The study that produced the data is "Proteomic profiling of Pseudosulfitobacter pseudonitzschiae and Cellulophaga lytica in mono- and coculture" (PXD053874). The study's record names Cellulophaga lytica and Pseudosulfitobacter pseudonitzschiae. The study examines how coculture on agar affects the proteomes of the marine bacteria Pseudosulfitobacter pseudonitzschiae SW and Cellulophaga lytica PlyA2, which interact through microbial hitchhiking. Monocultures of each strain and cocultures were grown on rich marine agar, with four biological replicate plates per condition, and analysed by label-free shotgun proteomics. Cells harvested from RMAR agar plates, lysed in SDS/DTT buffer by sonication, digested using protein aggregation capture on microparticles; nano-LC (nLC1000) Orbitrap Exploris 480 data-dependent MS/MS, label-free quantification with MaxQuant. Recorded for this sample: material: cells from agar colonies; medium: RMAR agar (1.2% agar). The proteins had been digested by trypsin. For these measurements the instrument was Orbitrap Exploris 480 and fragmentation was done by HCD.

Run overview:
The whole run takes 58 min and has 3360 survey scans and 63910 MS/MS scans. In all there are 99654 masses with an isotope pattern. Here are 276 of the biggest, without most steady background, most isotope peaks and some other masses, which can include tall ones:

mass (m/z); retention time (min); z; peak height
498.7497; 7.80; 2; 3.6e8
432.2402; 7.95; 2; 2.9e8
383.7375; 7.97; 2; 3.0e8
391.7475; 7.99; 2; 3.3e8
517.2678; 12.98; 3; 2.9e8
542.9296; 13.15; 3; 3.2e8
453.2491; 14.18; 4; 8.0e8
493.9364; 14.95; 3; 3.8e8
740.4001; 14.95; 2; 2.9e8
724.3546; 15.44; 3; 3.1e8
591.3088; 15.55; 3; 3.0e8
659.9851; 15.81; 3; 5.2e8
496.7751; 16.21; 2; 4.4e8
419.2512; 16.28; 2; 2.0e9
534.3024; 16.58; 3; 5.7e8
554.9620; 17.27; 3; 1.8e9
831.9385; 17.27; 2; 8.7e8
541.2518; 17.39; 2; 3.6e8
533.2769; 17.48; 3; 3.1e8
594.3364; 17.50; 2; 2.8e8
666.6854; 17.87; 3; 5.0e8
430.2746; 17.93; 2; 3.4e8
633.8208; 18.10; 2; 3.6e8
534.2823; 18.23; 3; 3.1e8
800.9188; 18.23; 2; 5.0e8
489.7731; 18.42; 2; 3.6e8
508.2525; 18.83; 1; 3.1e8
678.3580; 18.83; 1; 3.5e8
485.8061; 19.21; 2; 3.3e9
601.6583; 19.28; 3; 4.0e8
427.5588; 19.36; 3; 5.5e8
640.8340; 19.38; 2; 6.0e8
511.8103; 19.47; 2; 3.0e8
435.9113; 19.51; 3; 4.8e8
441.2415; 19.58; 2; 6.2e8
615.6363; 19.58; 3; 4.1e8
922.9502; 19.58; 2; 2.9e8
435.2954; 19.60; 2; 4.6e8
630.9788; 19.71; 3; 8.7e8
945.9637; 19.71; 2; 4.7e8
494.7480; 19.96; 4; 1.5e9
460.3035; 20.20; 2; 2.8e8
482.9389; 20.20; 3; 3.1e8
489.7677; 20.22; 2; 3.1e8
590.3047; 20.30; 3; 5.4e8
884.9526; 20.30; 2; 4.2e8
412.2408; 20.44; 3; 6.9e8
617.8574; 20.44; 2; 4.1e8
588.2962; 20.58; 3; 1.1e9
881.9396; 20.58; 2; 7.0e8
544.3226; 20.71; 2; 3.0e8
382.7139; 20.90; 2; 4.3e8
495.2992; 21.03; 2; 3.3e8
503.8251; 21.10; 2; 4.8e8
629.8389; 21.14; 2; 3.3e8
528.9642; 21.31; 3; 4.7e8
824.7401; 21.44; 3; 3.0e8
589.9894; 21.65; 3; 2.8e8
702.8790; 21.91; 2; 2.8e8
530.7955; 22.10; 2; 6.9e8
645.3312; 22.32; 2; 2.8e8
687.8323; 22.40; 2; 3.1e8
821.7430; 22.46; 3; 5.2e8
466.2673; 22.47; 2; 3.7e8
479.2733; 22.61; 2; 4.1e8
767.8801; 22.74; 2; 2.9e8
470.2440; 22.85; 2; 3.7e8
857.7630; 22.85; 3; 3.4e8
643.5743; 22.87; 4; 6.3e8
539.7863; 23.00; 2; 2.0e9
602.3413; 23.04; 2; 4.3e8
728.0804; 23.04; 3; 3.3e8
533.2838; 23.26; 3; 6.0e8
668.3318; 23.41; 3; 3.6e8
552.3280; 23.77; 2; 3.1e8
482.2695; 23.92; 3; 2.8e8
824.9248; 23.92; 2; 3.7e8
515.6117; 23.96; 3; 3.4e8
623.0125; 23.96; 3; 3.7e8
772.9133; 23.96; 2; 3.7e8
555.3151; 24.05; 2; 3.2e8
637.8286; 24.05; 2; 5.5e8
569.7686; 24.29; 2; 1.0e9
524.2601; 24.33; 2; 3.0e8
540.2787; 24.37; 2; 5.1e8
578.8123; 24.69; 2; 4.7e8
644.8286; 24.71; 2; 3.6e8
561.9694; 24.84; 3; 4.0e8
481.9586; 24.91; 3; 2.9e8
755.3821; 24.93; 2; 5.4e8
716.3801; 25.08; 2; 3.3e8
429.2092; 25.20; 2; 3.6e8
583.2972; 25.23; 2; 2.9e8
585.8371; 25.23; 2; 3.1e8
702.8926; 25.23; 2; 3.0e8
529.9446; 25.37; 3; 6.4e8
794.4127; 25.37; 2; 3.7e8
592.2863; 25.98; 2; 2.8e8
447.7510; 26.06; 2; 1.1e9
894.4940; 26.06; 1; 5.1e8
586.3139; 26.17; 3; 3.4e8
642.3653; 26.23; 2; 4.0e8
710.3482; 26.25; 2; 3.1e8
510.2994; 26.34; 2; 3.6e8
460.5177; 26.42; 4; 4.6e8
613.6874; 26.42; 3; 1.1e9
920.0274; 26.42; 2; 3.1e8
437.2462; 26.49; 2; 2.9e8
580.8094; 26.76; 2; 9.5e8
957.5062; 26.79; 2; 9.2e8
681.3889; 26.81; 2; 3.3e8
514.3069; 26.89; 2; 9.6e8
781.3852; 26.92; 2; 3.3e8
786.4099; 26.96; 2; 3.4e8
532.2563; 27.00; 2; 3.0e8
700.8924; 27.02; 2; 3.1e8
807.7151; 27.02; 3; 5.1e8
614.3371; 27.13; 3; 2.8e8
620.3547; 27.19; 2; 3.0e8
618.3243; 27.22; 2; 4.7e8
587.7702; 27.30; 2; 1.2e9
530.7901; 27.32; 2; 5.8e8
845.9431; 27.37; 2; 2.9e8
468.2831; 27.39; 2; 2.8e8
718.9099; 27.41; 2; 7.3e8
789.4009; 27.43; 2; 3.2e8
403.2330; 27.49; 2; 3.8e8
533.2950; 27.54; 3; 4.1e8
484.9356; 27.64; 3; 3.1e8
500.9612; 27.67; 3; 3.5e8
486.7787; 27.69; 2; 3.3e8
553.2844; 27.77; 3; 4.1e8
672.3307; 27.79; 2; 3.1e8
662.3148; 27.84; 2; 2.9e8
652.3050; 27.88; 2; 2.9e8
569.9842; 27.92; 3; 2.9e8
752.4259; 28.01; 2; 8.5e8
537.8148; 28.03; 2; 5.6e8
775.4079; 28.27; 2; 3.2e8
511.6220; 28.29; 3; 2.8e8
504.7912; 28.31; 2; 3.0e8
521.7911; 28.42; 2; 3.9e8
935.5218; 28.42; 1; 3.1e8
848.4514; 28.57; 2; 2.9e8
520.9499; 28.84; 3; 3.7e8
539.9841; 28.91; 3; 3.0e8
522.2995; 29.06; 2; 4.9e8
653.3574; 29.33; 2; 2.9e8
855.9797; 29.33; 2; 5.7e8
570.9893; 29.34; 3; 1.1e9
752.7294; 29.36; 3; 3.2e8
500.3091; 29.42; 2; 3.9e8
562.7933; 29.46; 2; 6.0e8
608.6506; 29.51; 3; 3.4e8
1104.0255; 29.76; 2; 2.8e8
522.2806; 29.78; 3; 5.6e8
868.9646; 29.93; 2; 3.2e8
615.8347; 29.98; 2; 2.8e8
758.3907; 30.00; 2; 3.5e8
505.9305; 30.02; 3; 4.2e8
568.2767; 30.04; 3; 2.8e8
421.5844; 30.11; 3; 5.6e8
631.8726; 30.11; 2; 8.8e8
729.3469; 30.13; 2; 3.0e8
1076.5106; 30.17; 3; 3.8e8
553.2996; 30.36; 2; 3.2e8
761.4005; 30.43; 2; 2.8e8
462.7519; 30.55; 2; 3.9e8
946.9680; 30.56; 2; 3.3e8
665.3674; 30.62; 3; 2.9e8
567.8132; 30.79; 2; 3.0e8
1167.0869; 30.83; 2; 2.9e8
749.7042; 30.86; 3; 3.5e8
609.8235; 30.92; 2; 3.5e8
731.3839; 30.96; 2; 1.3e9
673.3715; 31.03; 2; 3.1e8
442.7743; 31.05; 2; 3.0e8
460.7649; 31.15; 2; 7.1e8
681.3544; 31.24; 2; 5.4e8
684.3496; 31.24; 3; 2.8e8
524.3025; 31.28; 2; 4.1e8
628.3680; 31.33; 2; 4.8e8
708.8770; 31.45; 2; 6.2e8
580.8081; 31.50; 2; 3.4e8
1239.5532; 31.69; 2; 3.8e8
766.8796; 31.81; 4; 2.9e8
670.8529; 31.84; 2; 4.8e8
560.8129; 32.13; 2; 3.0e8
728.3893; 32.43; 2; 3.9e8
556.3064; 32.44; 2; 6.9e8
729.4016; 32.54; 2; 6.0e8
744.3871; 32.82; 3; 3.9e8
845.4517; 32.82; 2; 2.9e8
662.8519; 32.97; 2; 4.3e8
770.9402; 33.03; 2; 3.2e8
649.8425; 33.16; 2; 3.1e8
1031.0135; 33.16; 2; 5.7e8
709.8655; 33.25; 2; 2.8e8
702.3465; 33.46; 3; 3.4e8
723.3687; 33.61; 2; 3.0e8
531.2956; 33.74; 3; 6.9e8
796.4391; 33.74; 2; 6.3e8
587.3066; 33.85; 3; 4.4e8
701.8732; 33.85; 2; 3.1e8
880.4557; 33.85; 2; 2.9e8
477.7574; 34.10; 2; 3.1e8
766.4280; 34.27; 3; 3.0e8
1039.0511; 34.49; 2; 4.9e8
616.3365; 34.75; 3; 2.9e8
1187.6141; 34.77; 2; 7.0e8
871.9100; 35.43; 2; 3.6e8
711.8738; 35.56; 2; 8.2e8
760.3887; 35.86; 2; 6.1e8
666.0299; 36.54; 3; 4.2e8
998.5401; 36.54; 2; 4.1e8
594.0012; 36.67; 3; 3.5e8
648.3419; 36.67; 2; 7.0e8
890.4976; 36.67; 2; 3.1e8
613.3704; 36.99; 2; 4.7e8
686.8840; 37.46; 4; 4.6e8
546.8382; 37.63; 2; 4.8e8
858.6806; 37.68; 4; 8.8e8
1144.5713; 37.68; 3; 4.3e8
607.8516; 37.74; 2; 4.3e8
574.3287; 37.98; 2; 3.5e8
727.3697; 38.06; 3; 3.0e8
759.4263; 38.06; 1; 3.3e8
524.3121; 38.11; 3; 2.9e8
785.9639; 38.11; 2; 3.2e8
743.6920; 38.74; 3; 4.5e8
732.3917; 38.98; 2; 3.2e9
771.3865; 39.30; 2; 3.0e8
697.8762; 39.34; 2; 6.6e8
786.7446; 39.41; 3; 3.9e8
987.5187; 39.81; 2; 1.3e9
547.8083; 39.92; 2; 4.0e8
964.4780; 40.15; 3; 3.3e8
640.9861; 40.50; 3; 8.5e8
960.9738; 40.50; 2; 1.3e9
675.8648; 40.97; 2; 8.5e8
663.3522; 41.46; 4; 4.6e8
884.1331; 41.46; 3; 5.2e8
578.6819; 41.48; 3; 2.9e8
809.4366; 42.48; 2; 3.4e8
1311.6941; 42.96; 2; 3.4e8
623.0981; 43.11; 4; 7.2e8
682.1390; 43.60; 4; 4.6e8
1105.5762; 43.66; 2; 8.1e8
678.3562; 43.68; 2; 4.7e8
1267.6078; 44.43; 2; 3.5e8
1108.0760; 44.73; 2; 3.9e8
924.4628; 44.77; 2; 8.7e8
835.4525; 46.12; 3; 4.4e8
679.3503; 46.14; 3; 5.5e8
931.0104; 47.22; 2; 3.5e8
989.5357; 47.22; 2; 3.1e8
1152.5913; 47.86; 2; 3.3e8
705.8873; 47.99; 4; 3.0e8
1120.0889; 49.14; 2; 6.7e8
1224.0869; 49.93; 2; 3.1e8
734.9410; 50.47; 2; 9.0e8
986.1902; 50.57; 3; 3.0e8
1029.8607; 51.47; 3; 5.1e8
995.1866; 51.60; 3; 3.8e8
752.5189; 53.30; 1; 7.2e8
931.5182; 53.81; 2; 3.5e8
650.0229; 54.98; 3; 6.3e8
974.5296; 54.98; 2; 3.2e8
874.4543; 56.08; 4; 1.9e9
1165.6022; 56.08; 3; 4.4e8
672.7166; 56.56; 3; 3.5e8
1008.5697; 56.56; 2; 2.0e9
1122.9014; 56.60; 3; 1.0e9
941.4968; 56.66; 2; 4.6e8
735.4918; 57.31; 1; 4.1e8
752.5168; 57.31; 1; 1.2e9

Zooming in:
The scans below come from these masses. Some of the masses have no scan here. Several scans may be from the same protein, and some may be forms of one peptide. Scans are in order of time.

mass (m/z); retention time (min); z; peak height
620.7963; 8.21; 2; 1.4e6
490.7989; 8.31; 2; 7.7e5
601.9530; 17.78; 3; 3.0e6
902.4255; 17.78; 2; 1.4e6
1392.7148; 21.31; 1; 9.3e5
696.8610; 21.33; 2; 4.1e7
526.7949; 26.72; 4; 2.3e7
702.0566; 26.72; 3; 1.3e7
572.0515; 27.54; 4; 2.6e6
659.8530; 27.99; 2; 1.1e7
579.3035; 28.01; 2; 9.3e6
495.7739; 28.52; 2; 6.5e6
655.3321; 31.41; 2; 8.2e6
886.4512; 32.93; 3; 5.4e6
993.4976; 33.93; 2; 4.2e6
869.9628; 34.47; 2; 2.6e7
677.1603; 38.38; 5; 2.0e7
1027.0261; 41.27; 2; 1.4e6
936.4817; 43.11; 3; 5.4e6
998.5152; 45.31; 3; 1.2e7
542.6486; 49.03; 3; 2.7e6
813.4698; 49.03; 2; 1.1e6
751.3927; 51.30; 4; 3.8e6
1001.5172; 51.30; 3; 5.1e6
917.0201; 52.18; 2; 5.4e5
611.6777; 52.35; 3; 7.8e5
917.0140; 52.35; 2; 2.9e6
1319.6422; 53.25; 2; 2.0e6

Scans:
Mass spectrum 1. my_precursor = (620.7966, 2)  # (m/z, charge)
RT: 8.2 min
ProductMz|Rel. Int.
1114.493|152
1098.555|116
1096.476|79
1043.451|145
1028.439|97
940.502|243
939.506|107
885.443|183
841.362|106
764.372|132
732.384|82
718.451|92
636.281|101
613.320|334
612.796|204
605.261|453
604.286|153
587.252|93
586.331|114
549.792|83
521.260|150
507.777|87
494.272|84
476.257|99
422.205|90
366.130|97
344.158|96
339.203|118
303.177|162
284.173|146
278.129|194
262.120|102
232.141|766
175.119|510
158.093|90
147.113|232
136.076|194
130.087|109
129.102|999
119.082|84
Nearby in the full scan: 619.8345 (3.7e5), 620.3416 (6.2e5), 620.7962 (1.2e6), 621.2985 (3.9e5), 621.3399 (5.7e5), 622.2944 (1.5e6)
What it could be: unidentified

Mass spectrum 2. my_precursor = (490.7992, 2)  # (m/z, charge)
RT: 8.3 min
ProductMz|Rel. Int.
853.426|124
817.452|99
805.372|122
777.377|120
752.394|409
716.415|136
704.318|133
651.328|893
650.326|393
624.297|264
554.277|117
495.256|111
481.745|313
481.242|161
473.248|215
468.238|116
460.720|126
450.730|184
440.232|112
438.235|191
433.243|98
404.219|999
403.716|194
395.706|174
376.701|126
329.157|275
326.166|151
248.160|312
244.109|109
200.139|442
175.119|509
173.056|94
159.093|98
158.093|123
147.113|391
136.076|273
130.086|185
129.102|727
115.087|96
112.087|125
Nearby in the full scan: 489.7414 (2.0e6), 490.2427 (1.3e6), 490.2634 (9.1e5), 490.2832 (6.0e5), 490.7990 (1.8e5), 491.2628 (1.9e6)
What it could be: no confident match

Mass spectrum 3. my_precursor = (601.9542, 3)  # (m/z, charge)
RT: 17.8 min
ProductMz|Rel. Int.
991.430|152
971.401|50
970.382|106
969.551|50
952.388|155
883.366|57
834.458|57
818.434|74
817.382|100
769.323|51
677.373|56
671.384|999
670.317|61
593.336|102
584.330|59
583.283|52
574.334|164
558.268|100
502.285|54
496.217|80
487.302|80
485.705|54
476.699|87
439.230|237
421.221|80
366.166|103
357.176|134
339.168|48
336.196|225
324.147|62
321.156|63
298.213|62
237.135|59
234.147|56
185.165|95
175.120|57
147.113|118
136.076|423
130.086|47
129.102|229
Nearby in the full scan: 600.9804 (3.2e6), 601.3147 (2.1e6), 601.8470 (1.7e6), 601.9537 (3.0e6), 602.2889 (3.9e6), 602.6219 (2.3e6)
What it could be:
1. WHGEGTTNSYPSAAAVR (secure, 99%)
Source protein: TonB-dependent receptor plug (Celly_1277, F0RGS6)
Peak identities:
| m/z | ion |
|---|---|
| 671.384 | y7 |
| 136.076 | immonium Y |
| 336.196 | y7^2 |
| 574.334 | y6 |
| 952.388 | b9-18 |
| 970.382 | b9 |
| 476.699 | b9-18^2 |
| 487.302 | y5 |
| 324.147 | b2 |
| 883.366 | b8 |
| 175.120 | y1 |
| 834.458 | y8 |
| 485.705 | b9^2 |
| 769.323 | b7 |

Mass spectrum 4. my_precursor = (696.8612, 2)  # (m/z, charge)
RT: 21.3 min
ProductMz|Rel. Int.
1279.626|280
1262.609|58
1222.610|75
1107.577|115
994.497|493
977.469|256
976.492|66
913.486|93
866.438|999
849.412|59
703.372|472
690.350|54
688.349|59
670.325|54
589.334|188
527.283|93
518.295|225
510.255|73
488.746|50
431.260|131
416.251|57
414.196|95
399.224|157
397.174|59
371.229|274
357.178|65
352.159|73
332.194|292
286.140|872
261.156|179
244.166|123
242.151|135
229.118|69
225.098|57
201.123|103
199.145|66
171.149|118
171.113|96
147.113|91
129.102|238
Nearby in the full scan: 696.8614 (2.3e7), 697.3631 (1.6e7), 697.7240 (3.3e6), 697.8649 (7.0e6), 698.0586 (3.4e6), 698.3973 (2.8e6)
What it could be:
1. IGDLQYNASVANK (secure, 99%)
Source protein: ATP synthase subunit delta (atpH, F0RHV4)
Peak identities:
| m/z | ion |
|---|---|
| 866.438 | y8 |
| 286.140 | b3 |
| 994.497 | y9 |
| 703.372 | y7 |
| 332.194 | y3 |
| 1279.626 | y12 |
| 371.229 | a4 |
| 977.469 | y9-17 |
| 129.102 | y1-18 |
| 518.295 | y5 |
| 589.334 | y6 |
| 261.156 | y2 |
| 399.224 | b4 |
| 242.151 | internal LQ |
| 431.260 | y4 |
| 1107.577 | y10 |
| 201.123 | internal DL-28 |
| 171.113 | b2 |
| 414.196 | internal GDLQ |
| 527.283 | b5 |
| 147.113 | y1 |
| 1222.610 | y11 |
| 510.255 | b5-17 |
| 229.118 | internal DL |
| 976.492 | y9-18 |
| 357.178 | internal DLQ |
| 688.349 | parent-17^2 |
| 849.412 | y8-17 |
| 1262.609 | y12-17 |
| 690.350 | b6 |
| 488.746 | y9-18^2 |

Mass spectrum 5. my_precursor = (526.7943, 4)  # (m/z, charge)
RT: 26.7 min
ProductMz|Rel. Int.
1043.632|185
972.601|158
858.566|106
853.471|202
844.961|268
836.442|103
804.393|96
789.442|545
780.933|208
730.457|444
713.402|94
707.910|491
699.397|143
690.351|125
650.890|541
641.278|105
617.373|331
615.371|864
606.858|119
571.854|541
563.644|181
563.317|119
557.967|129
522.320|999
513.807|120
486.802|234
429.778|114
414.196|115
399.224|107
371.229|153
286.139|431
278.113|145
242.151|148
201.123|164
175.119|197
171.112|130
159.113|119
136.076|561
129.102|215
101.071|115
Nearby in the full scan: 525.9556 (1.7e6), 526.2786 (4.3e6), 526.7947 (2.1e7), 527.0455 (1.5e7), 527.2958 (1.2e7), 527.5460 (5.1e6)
Compared with scan 4, the neutral mass is about 711.44 Da heavier. Shared peaks include scan 4's b2, b3, b4 and b6. Shifted by that mass: scan 4's y2 to 972.601 (y8 here), y3 to 1043.632 (y9 here).
What it could be:
1. IGDLQYNASVANKLNSLKR (secure, 99%)
Source protein: ATP synthase subunit delta (atpH, F0RHV4)
Peak identities:
| m/z | ion |
|---|---|
| 522.320 | y9^2 |
| 615.371 | y11^2 |
| 136.076 | immonium Y |
| 789.442 | y14^2 |
| 571.854 | y10^2 |
| 650.890 | y12^2 |
| 707.910 | y13^2 |
| 730.457 | y6 |
| 286.139 | b3 |
| 617.373 | y5 |
| 844.961 | y15-17^2 |
| 486.802 | y8^2 |
| 780.933 | y14-17^2 |
| 853.471 | y15^2 |
| 175.119 | y1 |
| 1043.632 | y9 |
| 201.123 | internal SL |
| 972.601 | y8 |
| 371.229 | a4 |
| 242.151 | internal LQ |
| 278.113 | internal YN |
| 699.397 | y13-17^2 |
| 171.112 | b2 |
| 690.351 | b6 |
| 513.807 | y9-17^2 |
| 606.858 | y11-17^2 |
| 101.071 | immonium Q |
| 414.196 | internal GDLQ |
| 429.778 | y7^2 |
| 399.224 | b4 |
| 804.393 | b7 |

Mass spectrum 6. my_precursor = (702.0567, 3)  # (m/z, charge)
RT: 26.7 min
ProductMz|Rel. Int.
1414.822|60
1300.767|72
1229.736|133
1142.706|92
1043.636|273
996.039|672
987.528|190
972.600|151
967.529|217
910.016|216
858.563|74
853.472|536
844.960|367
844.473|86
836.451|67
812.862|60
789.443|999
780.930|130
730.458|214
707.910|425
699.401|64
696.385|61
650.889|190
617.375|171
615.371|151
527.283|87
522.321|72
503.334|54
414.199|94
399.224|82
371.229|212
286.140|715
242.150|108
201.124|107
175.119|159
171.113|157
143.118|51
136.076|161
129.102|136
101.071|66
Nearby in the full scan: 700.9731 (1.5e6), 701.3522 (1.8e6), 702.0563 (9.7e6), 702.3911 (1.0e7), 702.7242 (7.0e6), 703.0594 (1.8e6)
The same neutral mass as scan 5, at another charge and at about the same time. Recurring here: scan 5's y8, y9, y9^2, y11^2, y12^2, y13^2, y14^2 and y15^2.
What it could be:
1. IGDLQYNASVANKLNSLKR (secure, 99%)
Source protein: ATP synthase subunit delta (atpH, F0RHV4)
Peak identities:
| m/z | ion |
|---|---|
| 789.443 | y14^2 |
| 286.140 | b3 |
| 996.039 | y18^2 |
| 853.472 | y15^2 |
| 707.910 | y13^2 |
| 844.960 | y15-17^2 |
| 1043.636 | y9 |
| 967.529 | y17^2 |
| 910.016 | y16^2 |
| 730.458 | y6 |
| 371.229 | a4 |
| 650.889 | y12^2 |
| 987.528 | y18-17^2 |
| 617.375 | y5 |
| 136.076 | immonium Y |
| 175.119 | y1 |
| 171.113 | b2 |
| 615.371 | y11^2 |
| 972.600 | y8 |
| 1229.736 | y11 |
| 780.930 | y14-17^2 |
| 242.150 | internal LQ |
| 201.124 | internal SL |
| 414.199 | internal GDLQ |
| 1142.706 | y10 |
| 527.283 | b5 |
| 844.473 | y15-18^2 |
| 399.224 | b4 |
| 1300.767 | y12 |
| 522.321 | y9^2 |
| 101.071 | immonium Q |
| 699.401 | y13-17^2 |
| 696.385 | parent-17^3 |
| 1414.822 | y13 |
| 503.334 | y4 |
| 143.118 | a2 |

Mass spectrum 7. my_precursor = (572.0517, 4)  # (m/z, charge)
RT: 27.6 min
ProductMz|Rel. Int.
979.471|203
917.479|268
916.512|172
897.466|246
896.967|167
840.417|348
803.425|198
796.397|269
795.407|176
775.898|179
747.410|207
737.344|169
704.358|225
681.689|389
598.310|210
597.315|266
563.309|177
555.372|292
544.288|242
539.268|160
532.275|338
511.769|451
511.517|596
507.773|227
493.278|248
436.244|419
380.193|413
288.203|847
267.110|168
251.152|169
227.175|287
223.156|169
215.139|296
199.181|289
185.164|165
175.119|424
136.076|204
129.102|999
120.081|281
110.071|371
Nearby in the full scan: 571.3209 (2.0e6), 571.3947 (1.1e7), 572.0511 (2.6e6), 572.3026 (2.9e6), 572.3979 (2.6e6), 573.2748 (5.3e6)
What it could be: no reliable match

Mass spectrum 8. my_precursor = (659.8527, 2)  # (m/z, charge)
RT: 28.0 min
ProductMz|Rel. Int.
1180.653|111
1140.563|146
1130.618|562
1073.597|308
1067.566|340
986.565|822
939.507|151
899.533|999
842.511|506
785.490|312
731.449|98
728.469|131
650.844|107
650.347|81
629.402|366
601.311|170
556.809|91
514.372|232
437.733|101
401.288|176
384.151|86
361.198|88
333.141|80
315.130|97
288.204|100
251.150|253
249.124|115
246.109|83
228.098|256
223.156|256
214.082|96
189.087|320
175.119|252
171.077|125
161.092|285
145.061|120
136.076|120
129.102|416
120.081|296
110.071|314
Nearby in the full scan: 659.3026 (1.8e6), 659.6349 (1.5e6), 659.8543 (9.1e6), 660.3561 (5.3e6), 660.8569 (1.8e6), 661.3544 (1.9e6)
What it could be:
1. TSGSSGGGVDILIR (secure, 99%)
Source protein: TonB-dependent receptor plug (Celly_2497, F0RI33)
Peak identities:
| m/z | ion |
|---|---|
| 899.533 | y9 |
| 986.565 | y10 |
| 1130.618 | y12 |
| 842.511 | y8 |
| 629.402 | y5 |
| 189.087 | b2 |
| 785.490 | y7 |
| 1073.597 | y11 |
| 161.092 | a2 |
| 228.098 | b3-18 |
| 175.119 | y1 |
| 514.372 | y4 |
| 401.288 | y3 |
| 728.469 | y6 |
| 171.077 | b2-18 |
| 145.061 | internal SG |
| 650.844 | parent-18^2 |
| 288.204 | y2 |
| 315.130 | b4-18 |
| 556.809 | y12-18^2 |
| 246.109 | b3 |
| 333.141 | b4 |

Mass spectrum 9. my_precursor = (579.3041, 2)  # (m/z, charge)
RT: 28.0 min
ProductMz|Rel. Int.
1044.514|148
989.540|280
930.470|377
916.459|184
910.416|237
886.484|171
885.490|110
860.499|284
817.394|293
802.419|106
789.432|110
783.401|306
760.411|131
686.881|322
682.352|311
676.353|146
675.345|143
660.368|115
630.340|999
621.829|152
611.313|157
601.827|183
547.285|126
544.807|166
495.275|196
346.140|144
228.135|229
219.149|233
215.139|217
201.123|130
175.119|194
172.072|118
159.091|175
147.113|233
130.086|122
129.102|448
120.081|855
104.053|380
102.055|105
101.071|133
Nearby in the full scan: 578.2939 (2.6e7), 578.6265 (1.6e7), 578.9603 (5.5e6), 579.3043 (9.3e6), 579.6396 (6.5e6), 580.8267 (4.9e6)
What it could be:
1. INFTASTTFR (secure, 99%)
Source protein: TonB-dependent receptor plug (Celly_2497, F0RI33)
Peak identities:
| m/z | ion |
|---|---|
| 120.081 | immonium F |
| 930.470 | y8 |
| 682.352 | y6 |
| 783.401 | y7 |
| 228.135 | b2 |
| 175.119 | y1 |
| 611.313 | y5 |
| 1044.514 | y9 |
| 547.285 | b5 |

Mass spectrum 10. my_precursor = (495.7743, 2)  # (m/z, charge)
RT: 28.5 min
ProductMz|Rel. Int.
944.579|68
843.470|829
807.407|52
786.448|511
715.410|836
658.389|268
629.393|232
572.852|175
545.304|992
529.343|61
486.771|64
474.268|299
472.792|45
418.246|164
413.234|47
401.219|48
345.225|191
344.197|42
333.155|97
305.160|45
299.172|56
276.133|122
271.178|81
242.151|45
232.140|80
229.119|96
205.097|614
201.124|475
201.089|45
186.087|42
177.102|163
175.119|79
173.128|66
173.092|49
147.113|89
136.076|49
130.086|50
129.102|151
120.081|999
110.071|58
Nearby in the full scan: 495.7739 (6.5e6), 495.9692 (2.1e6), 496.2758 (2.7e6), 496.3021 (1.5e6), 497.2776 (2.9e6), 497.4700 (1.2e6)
What it could be: none found

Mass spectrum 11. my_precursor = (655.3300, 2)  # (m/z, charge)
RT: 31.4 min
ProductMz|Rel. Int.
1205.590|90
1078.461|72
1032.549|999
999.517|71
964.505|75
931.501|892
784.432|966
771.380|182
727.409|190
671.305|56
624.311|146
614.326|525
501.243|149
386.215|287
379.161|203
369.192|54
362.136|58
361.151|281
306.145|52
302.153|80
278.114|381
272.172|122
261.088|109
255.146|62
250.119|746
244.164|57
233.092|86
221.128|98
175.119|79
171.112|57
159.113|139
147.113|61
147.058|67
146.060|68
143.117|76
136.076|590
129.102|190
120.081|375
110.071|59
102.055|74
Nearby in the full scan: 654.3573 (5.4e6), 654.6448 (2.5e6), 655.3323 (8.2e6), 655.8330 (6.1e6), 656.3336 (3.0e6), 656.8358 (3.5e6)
What it could be:
1. NYTFGIIDNPR (secure, 99%)
Source protein: TonB-dependent receptor plug (Celly_2497, F0RI33)
Peak identities:
| m/z | ion |
|---|---|
| 1032.549 | y9 |
| 784.432 | y7 |
| 931.501 | y8 |
| 250.119 | a2 |
| 136.076 | immonium Y |
| 614.326 | y5 |
| 278.114 | b2 |
| 120.081 | immonium F |
| 386.215 | y3 |
| 361.151 | b3-18 |
| 379.161 | b3 |
| 727.409 | y6 |
| 501.243 | y4 |
| 272.172 | y2 |
| 261.088 | b2-17 |
| 175.119 | y1 |
| 143.117 | internal GI-28 |
| 255.146 | y2-17 |
| 362.136 | b3-17 |
| 171.112 | internal GI |
| 369.192 | y3-17 |
| 306.145 | internal TFG |

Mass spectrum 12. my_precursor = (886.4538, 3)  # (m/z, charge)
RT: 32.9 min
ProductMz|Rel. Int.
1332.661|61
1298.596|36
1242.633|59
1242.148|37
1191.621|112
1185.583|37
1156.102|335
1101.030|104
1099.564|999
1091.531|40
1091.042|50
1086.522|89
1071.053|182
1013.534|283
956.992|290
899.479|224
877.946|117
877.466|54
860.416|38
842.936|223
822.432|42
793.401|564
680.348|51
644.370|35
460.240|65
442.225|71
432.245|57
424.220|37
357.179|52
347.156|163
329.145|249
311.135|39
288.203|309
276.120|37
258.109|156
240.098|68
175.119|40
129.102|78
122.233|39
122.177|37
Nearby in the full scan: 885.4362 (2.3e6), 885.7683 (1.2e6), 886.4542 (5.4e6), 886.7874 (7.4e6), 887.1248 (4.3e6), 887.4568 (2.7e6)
What it could be:
1. SSTALGDLDIVPERNQSTEIGADLR (secure, 99%)
Source protein: TonB-dependent receptor plug (Celly_2497, F0RI33)
Peak identities:
| m/z | ion |
|---|---|
| 1099.564 | y20^2 |
| 793.401 | y14^2 |
| 1156.102 | y21^2 |
| 288.203 | y2 |
| 956.992 | y17^2 |
| 1013.534 | y18^2 |
| 329.145 | b4-18 |
| 899.479 | y16^2 |
| 842.936 | y15^2 |
| 1071.053 | y19^2 |
| 347.156 | b4 |
| 258.109 | b3-18 |
| 1191.621 | y22^2 |
| 442.225 | b5-18 |
| 460.240 | b5 |
| 432.245 | a5 |
| 357.179 | internal ALGD |
| 680.348 | y12^2 |
| 1091.042 | y20-17^2 |
| 175.119 | y1 |
| 860.416 | b9 |
| 1242.148 | y23^2 |
| 276.120 | b3 |
| 1185.583 | b23^2 |
| 644.370 | y6 |

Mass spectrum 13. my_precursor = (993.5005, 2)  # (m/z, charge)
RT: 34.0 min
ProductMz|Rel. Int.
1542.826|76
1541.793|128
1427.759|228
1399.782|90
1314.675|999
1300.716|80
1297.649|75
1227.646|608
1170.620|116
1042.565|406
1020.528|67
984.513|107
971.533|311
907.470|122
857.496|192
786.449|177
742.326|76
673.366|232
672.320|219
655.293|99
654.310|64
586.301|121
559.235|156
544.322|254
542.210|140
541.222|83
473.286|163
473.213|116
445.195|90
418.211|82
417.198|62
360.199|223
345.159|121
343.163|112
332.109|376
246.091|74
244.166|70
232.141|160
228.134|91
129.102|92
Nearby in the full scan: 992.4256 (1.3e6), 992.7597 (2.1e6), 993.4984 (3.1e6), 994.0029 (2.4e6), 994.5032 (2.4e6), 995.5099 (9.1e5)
What it could be:
1. SEDLNLSGQANALEALQGR (secure, 99%)
Source protein: TonB-dependent receptor plug (Celly_2497, F0RI33)
Peak identities:
| m/z | ion |
|---|---|
| 1314.675 | y13 |
| 1227.646 | y12 |
| 1042.565 | y10 |
| 332.109 | b3 |
| 971.533 | y9 |
| 544.322 | y5 |
| 673.366 | y6 |
| 1427.759 | y14 |
| 360.199 | y3 |
| 672.320 | b6 |
| 857.496 | y8 |
| 786.449 | y7 |
| 473.286 | y4 |
| 232.141 | y2 |
| 559.235 | b5 |
| 542.210 | b5-17 |
| 1541.793 | y15 |
| 1170.620 | y11 |
| 343.163 | internal DLN |
| 655.293 | b6-17 |
| 228.134 | internal LN |
| 445.195 | b4 |
| 541.222 | b5-18 |
| 742.326 | b7-17 |
| 1297.649 | y13-17 |
| 654.310 | b6-18 |
| 417.198 | a4 |

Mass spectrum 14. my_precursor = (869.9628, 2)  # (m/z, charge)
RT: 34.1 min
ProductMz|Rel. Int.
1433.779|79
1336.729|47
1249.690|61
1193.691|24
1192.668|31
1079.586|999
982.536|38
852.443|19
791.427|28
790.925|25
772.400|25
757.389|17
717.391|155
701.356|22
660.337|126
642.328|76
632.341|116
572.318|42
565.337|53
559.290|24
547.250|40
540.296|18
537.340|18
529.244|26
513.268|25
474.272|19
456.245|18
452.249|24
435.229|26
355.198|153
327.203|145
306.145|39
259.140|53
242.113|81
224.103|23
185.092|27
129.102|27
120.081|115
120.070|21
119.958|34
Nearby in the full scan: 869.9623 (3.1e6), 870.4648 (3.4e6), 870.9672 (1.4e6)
What it could be: no peptide assigned

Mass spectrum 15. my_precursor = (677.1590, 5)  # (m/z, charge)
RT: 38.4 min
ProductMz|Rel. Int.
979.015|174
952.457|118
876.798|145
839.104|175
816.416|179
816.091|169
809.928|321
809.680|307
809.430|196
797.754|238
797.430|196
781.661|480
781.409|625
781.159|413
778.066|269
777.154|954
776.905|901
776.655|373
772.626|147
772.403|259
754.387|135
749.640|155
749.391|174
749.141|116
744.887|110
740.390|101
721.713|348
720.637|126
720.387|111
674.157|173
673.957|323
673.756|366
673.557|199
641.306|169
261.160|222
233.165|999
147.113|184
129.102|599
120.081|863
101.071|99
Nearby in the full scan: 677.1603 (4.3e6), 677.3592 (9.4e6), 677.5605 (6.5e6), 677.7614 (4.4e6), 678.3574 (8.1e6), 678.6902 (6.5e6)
What it could be: no reliable match

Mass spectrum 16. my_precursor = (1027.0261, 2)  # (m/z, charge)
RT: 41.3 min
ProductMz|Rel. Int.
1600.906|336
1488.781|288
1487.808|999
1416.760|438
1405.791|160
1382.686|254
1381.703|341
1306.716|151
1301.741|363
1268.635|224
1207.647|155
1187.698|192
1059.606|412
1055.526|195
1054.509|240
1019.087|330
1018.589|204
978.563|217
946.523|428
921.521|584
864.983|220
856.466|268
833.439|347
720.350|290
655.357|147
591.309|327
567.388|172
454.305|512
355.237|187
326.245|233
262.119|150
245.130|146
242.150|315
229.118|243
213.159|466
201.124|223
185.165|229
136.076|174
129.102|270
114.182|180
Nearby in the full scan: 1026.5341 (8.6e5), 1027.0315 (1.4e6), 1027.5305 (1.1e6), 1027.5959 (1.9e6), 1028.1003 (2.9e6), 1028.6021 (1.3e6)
What it could be:
1. DIIGSSVLDVTNFTTNTQK (probable, 90%)
Source protein: Molybdopterin synthase sulfur carrier subunit (Celly_2801, F0RB41)
Peak identities:
| m/z | ion |
|---|---|
| 1381.703 | y12 |
| 591.309 | y5 |
| 129.102 | y1-18 |
| 229.118 | b2 |
| 1054.509 | y9 |
| 1268.635 | y11 |
| 201.124 | a2 |
Likely interfering peptide: VLLQIADNKLLLEELSSR (2+), giving b2 213.159, b3 326.245, b4 454.305, b5 567.388, y6 720.350, y7 833.439, y8 946.523, y9 1059.606, y10 1187.698, y11 1301.741, y13 1487.808

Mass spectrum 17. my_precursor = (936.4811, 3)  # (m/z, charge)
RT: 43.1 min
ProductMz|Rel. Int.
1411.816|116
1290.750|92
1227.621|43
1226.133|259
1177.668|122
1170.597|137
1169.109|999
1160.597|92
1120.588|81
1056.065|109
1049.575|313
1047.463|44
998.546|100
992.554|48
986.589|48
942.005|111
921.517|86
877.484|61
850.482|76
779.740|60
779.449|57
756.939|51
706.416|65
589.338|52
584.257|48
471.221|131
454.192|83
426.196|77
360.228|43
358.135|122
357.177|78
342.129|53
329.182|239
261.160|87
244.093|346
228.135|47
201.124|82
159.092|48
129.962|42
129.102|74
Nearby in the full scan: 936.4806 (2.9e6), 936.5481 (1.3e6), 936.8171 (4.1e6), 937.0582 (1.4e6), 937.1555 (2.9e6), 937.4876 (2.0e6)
What it could be:
1. AGDINPEDIESYNVLKGAAATALYGVR (secure, 99%)
Source protein: TonB-dependent receptor plug (Celly_2497, F0RI33)
Peak identities:
| m/z | ion |
|---|---|
| 1169.109 | y22^2 |
| 244.093 | b3 |
| 1049.575 | y11 |
| 1226.133 | y23^2 |
| 329.182 | a4 |
| 471.221 | b5 |
| 1177.668 | y12 |
| 942.005 | y18^2 |
| 1056.065 | y20^2 |
| 998.546 | y19^2 |
| 1290.750 | y13 |
| 1160.597 | y22-17^2 |
| 921.517 | y9 |
| 454.192 | b5-17 |
| 1120.588 | y21^2 |
| 357.177 | b4 |
| 850.482 | y8 |
| 877.484 | y17^2 |
| 779.449 | y7 |
| 342.129 | internal PED |
| 589.338 | y12^2 |
| 992.554 | y10 |
| 584.257 | internal PEDIE |
| 228.135 | internal IN |

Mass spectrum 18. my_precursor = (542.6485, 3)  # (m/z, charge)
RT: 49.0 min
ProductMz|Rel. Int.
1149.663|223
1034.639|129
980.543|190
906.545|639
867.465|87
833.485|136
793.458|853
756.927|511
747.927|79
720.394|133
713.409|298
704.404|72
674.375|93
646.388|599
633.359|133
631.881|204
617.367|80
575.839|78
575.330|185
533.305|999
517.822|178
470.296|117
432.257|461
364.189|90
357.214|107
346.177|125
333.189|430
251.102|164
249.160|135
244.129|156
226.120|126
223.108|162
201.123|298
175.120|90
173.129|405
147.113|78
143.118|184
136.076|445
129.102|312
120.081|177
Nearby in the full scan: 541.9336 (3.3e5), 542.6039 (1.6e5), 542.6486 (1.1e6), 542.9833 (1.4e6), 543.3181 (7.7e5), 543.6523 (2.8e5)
What it could be:
1. LSYLDKLFLTVTGR (secure, 99%)
Source protein: TonB-dependent receptor plug (Celly_2497, F0RI33)
Peak identities:
| m/z | ion |
|---|---|
| 533.305 | y5 |
| 793.458 | y7 |
| 906.545 | y8 |
| 646.388 | y6 |
| 756.927 | y13^2 |
| 432.257 | y4 |
| 136.076 | immonium Y |
| 333.189 | y3 |
| 173.129 | a2 |
| 713.409 | y12^2 |
| 201.123 | b2 |
| 1149.663 | y10 |
| 631.881 | y11^2 |
| 980.543 | b8 |
| 575.330 | y10^2 |
| 517.822 | y9^2 |
| 120.081 | immonium F |
| 251.102 | internal SY |
| 223.108 | internal SY-28 |
| 244.129 | internal DK |
| 833.485 | b7 |
| 720.394 | b6 |
| 1034.639 | y9 |
| 346.177 | b3-18 |
| 470.296 | internal LDKL |
| 357.214 | internal LDK |
| 175.120 | y1 |
| 364.189 | b3 |
| 747.927 | y13-18^2 |
| 704.404 | y12-18^2 |

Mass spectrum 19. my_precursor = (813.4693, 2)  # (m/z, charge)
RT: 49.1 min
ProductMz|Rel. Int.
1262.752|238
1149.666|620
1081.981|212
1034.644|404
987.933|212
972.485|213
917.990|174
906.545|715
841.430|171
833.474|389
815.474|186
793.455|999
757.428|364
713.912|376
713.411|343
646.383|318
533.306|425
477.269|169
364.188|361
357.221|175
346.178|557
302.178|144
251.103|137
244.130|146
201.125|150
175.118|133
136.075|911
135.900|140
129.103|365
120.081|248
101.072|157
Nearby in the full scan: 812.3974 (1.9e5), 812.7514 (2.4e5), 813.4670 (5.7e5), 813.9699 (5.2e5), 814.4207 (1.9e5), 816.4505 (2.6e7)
Same neutral mass as scan 18, in a different charge state and at about the same time. The peaks in common include that scan's y1, y5, y6, y7, y8, y9, y10 and y12^2.
What it could be:
1. LSYLDKLFLTVTGR (secure, 99%)
Source protein: TonB-dependent receptor plug (Celly_2497, F0RI33)
Peak identities:
| m/z | ion |
|---|---|
| 793.455 | y7 |
| 136.075 | immonium Y |
| 906.545 | y8 |
| 1149.666 | y10 |
| 346.178 | b3-18 |
| 533.306 | y5 |
| 1034.644 | y9 |
| 833.474 | b7 |
| 713.912 | y12^2 iso1 |
| 364.188 | b3 |
| 713.411 | y12^2 |
| 646.383 | y6 |
| 120.081 | immonium F |
| 1262.752 | y11 |
| 815.474 | b7-18 |
| 477.269 | b4 |
| 201.125 | b2 |
| 244.130 | internal DK |
| 251.103 | internal SY |
| 175.118 | y1 |

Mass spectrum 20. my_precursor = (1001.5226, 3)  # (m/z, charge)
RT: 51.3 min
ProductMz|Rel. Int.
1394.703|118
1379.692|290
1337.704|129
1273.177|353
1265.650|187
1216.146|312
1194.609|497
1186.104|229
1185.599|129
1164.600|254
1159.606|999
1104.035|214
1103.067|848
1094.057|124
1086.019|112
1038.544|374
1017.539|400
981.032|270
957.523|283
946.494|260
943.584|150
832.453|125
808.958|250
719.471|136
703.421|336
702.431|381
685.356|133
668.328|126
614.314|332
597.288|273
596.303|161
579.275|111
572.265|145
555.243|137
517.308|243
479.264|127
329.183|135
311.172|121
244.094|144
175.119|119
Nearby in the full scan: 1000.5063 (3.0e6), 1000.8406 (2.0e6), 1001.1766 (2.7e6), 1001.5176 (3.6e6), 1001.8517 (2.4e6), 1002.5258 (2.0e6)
What it could be:
1. GETLNVPGINELGNTINTFANESVTQLR isolated at M+1 (probable, 90%)
Source protein: TonB-dependent receptor plug (Celly_2497, F0RI33)
Peak identities:
| m/z | ion |
|---|---|
| 1194.609 | y22^2 |
| 1017.539 | y9 |
| 614.314 | b6 |
| 1379.692 | y12 |
| 597.288 | b6-17 |
| 946.494 | y8 |
| 1164.600 | y10 |
| 517.308 | y4 |
| 1186.104 | y22-17^2 |
| 1265.650 | y11 |
| 596.303 | b6-18 |
| 329.183 | internal TLN |
| 1185.599 | y22-18^2 |
| 832.453 | y7 |
| 311.172 | internal NVP |
| 175.119 | y1 |

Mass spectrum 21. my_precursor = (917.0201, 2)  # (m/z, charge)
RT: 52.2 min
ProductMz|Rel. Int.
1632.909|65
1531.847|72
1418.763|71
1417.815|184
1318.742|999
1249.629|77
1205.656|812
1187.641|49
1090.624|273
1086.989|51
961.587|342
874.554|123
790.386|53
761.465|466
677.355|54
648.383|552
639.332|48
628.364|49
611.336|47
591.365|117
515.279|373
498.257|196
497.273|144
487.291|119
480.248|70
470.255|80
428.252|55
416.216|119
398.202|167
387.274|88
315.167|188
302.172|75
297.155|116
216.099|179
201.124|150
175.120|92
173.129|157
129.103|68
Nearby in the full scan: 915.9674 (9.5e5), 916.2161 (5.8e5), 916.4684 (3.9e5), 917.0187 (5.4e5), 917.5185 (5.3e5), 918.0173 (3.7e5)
What it could be:
1. SITNVIDESIIGGFVLR (probable, 90%)
Source protein: ATP synthase subunit delta (atpH, F0RHV4)
Peak identities:
| m/z | ion |
|---|---|
| 1318.742 | y12 |
| 1205.656 | y11 |
| 648.383 | y6 |
| 761.465 | y7 |
| 515.279 | b5 |
| 961.587 | y9 |
| 1090.624 | y10 |
| 498.257 | b5-17 |
| 315.167 | internal TNV |
| 1417.815 | y13 |
| 216.099 | internal TN |
| 398.202 | b4-18 |
| 173.129 | a2 |
| 201.124 | b2 |
| 497.273 | b5-18 |
| 874.554 | y8 |
| 416.216 | b4 |
| 487.291 | a5 |
| 591.365 | y5 |
| 297.155 | internal TNV-18 |
| 175.120 | y1 |
| 387.274 | y3 |
| 302.172 | b3 |
| 1531.847 | y14 |
| 1632.909 | y15 |
| 428.252 | internal ITNV |
| 1187.641 | y11-18 |
| 628.364 | b6 |
| 611.336 | b6-17 |

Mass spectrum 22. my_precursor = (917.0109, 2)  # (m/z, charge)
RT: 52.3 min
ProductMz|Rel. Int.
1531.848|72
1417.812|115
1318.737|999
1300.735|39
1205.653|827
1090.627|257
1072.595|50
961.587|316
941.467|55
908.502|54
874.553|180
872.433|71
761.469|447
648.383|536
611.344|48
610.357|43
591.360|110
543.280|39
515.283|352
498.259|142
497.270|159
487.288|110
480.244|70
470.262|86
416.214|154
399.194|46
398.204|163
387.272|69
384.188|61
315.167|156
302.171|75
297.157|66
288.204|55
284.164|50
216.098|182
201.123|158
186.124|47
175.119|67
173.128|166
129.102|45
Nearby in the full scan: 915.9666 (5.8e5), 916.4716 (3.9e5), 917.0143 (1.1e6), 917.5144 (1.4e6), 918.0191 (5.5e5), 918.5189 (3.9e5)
Same precursor as scan 21 and at about the same time. Shared peaks include that scan's y7, y8, y9, y10, y11, y12, y13 and y14.
What it could be:
1. SITNVIDESIIGGFVLR (secure, 99%)
Source protein: ATP synthase subunit delta (atpH, F0RHV4)
Peak identities:
| m/z | ion |
|---|---|
| 1318.737 | y12 |
| 1205.653 | y11 |
| 648.383 | y6 |
| 761.469 | y7 |
| 515.283 | b5 |
| 961.587 | y9 |
| 1090.627 | y10 |
| 216.098 | internal TN |
| 874.553 | y8 |
| 173.128 | a2 |
| 398.204 | b4-18 |
| 497.270 | b5-18 |
| 201.123 | b2 |
| 315.167 | internal TNV |
| 416.214 | b4 |
| 498.259 | b5-17 |
| 1417.812 | y13 |
| 591.360 | y5 |
| 487.288 | a5 |
| 302.171 | b3 |
| 1531.848 | y14 |
| 872.433 | b8 |
| 387.272 | y3 |
| 175.119 | y1 |
| 297.157 | internal TNV-18 |
| 288.204 | y2 |
| 941.467 | b9-18 |
| 908.502 | parent-17^2 |
| 284.164 | b3-18 |
| 611.344 | b6-17 |
| 610.357 | b6-18 |
| 1300.735 | y12-18 |

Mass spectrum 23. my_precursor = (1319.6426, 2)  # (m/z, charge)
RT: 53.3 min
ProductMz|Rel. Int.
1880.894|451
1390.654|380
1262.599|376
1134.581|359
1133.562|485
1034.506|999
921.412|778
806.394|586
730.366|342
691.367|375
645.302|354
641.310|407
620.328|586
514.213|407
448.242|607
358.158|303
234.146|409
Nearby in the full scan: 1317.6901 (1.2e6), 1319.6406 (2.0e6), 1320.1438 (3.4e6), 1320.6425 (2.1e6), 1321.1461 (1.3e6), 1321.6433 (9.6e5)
What it could be: not identified

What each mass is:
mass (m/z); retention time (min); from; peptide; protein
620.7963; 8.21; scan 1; unlabelled; -
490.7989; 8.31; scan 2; unlabelled; -
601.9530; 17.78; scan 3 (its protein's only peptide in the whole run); WHGEGTTNSYPSAAAVR; TonB-dependent receptor plug (F0RGS6) (rests on one peptide)
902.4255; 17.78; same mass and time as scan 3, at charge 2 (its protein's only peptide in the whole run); WHGEGTTNSYPSAAAVR; TonB-dependent receptor plug (F0RGS6) (rests on one peptide)
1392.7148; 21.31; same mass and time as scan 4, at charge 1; IGDLQYNASVANK; atpH
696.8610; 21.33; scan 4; IGDLQYNASVANK; atpH
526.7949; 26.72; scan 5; IGDLQYNASVANKLNSLKR; atpH
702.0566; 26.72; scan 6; IGDLQYNASVANKLNSLKR; atpH
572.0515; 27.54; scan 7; unlabelled; -
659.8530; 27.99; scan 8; TSGSSGGGVDILIR; TonB-dependent receptor plug (F0RI33)
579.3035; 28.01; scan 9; INFTASTTFR; TonB-dependent receptor plug (F0RI33)
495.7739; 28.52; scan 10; unlabelled; -
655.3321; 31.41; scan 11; NYTFGIIDNPR; TonB-dependent receptor plug (F0RI33)
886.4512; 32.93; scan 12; SSTALGDLDIVPERNQSTEIGADLR; TonB-dependent receptor plug (F0RI33)
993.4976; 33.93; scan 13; SEDLNLSGQANALEALQGR; TonB-dependent receptor plug (F0RI33)
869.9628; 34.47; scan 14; unlabelled; -
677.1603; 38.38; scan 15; unlabelled; -
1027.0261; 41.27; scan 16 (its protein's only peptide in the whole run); DIIGSSVLDVTNFTTNTQK; Molybdopterin synthase sulfur carrier subunit (F0RB41) (rests on one peptide)
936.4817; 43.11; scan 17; AGDINPEDIESYNVLKGAAATALYGVR; TonB-dependent receptor plug (F0RI33)
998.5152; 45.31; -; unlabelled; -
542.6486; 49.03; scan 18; LSYLDKLFLTVTGR; TonB-dependent receptor plug (F0RI33)
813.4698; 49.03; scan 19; LSYLDKLFLTVTGR; TonB-dependent receptor plug (F0RI33)
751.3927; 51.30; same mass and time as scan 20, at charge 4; GETLNVPGINELGNTINTFANESVTQLR isolated at M+1; TonB-dependent receptor plug (F0RI33)
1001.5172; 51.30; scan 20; GETLNVPGINELGNTINTFANESVTQLR isolated at M+1; TonB-dependent receptor plug (F0RI33)
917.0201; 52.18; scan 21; SITNVIDESIIGGFVLR; atpH
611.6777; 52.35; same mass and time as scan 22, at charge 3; SITNVIDESIIGGFVLR; atpH
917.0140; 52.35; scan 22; SITNVIDESIIGGFVLR; atpH
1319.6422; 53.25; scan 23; unlabelled; -

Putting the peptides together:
- Scans 4, 5, 6, 21 and 22: 3 peptides of ATP synthase subunit delta (atpH, F0RHV4). These scans cover residues 138-173 of its 179 residues.
- Scans 8, 9, 11, 12, 13, 17, 18, 19 and 20: 8 peptides of TonB-dependent receptor plug (Celly_2497, F0RI33). These scans cover residues 123-141, 150-163, 215-241, 261-270, 449-459, 569-596, 606-619 and 695-719 of its 1040 residues.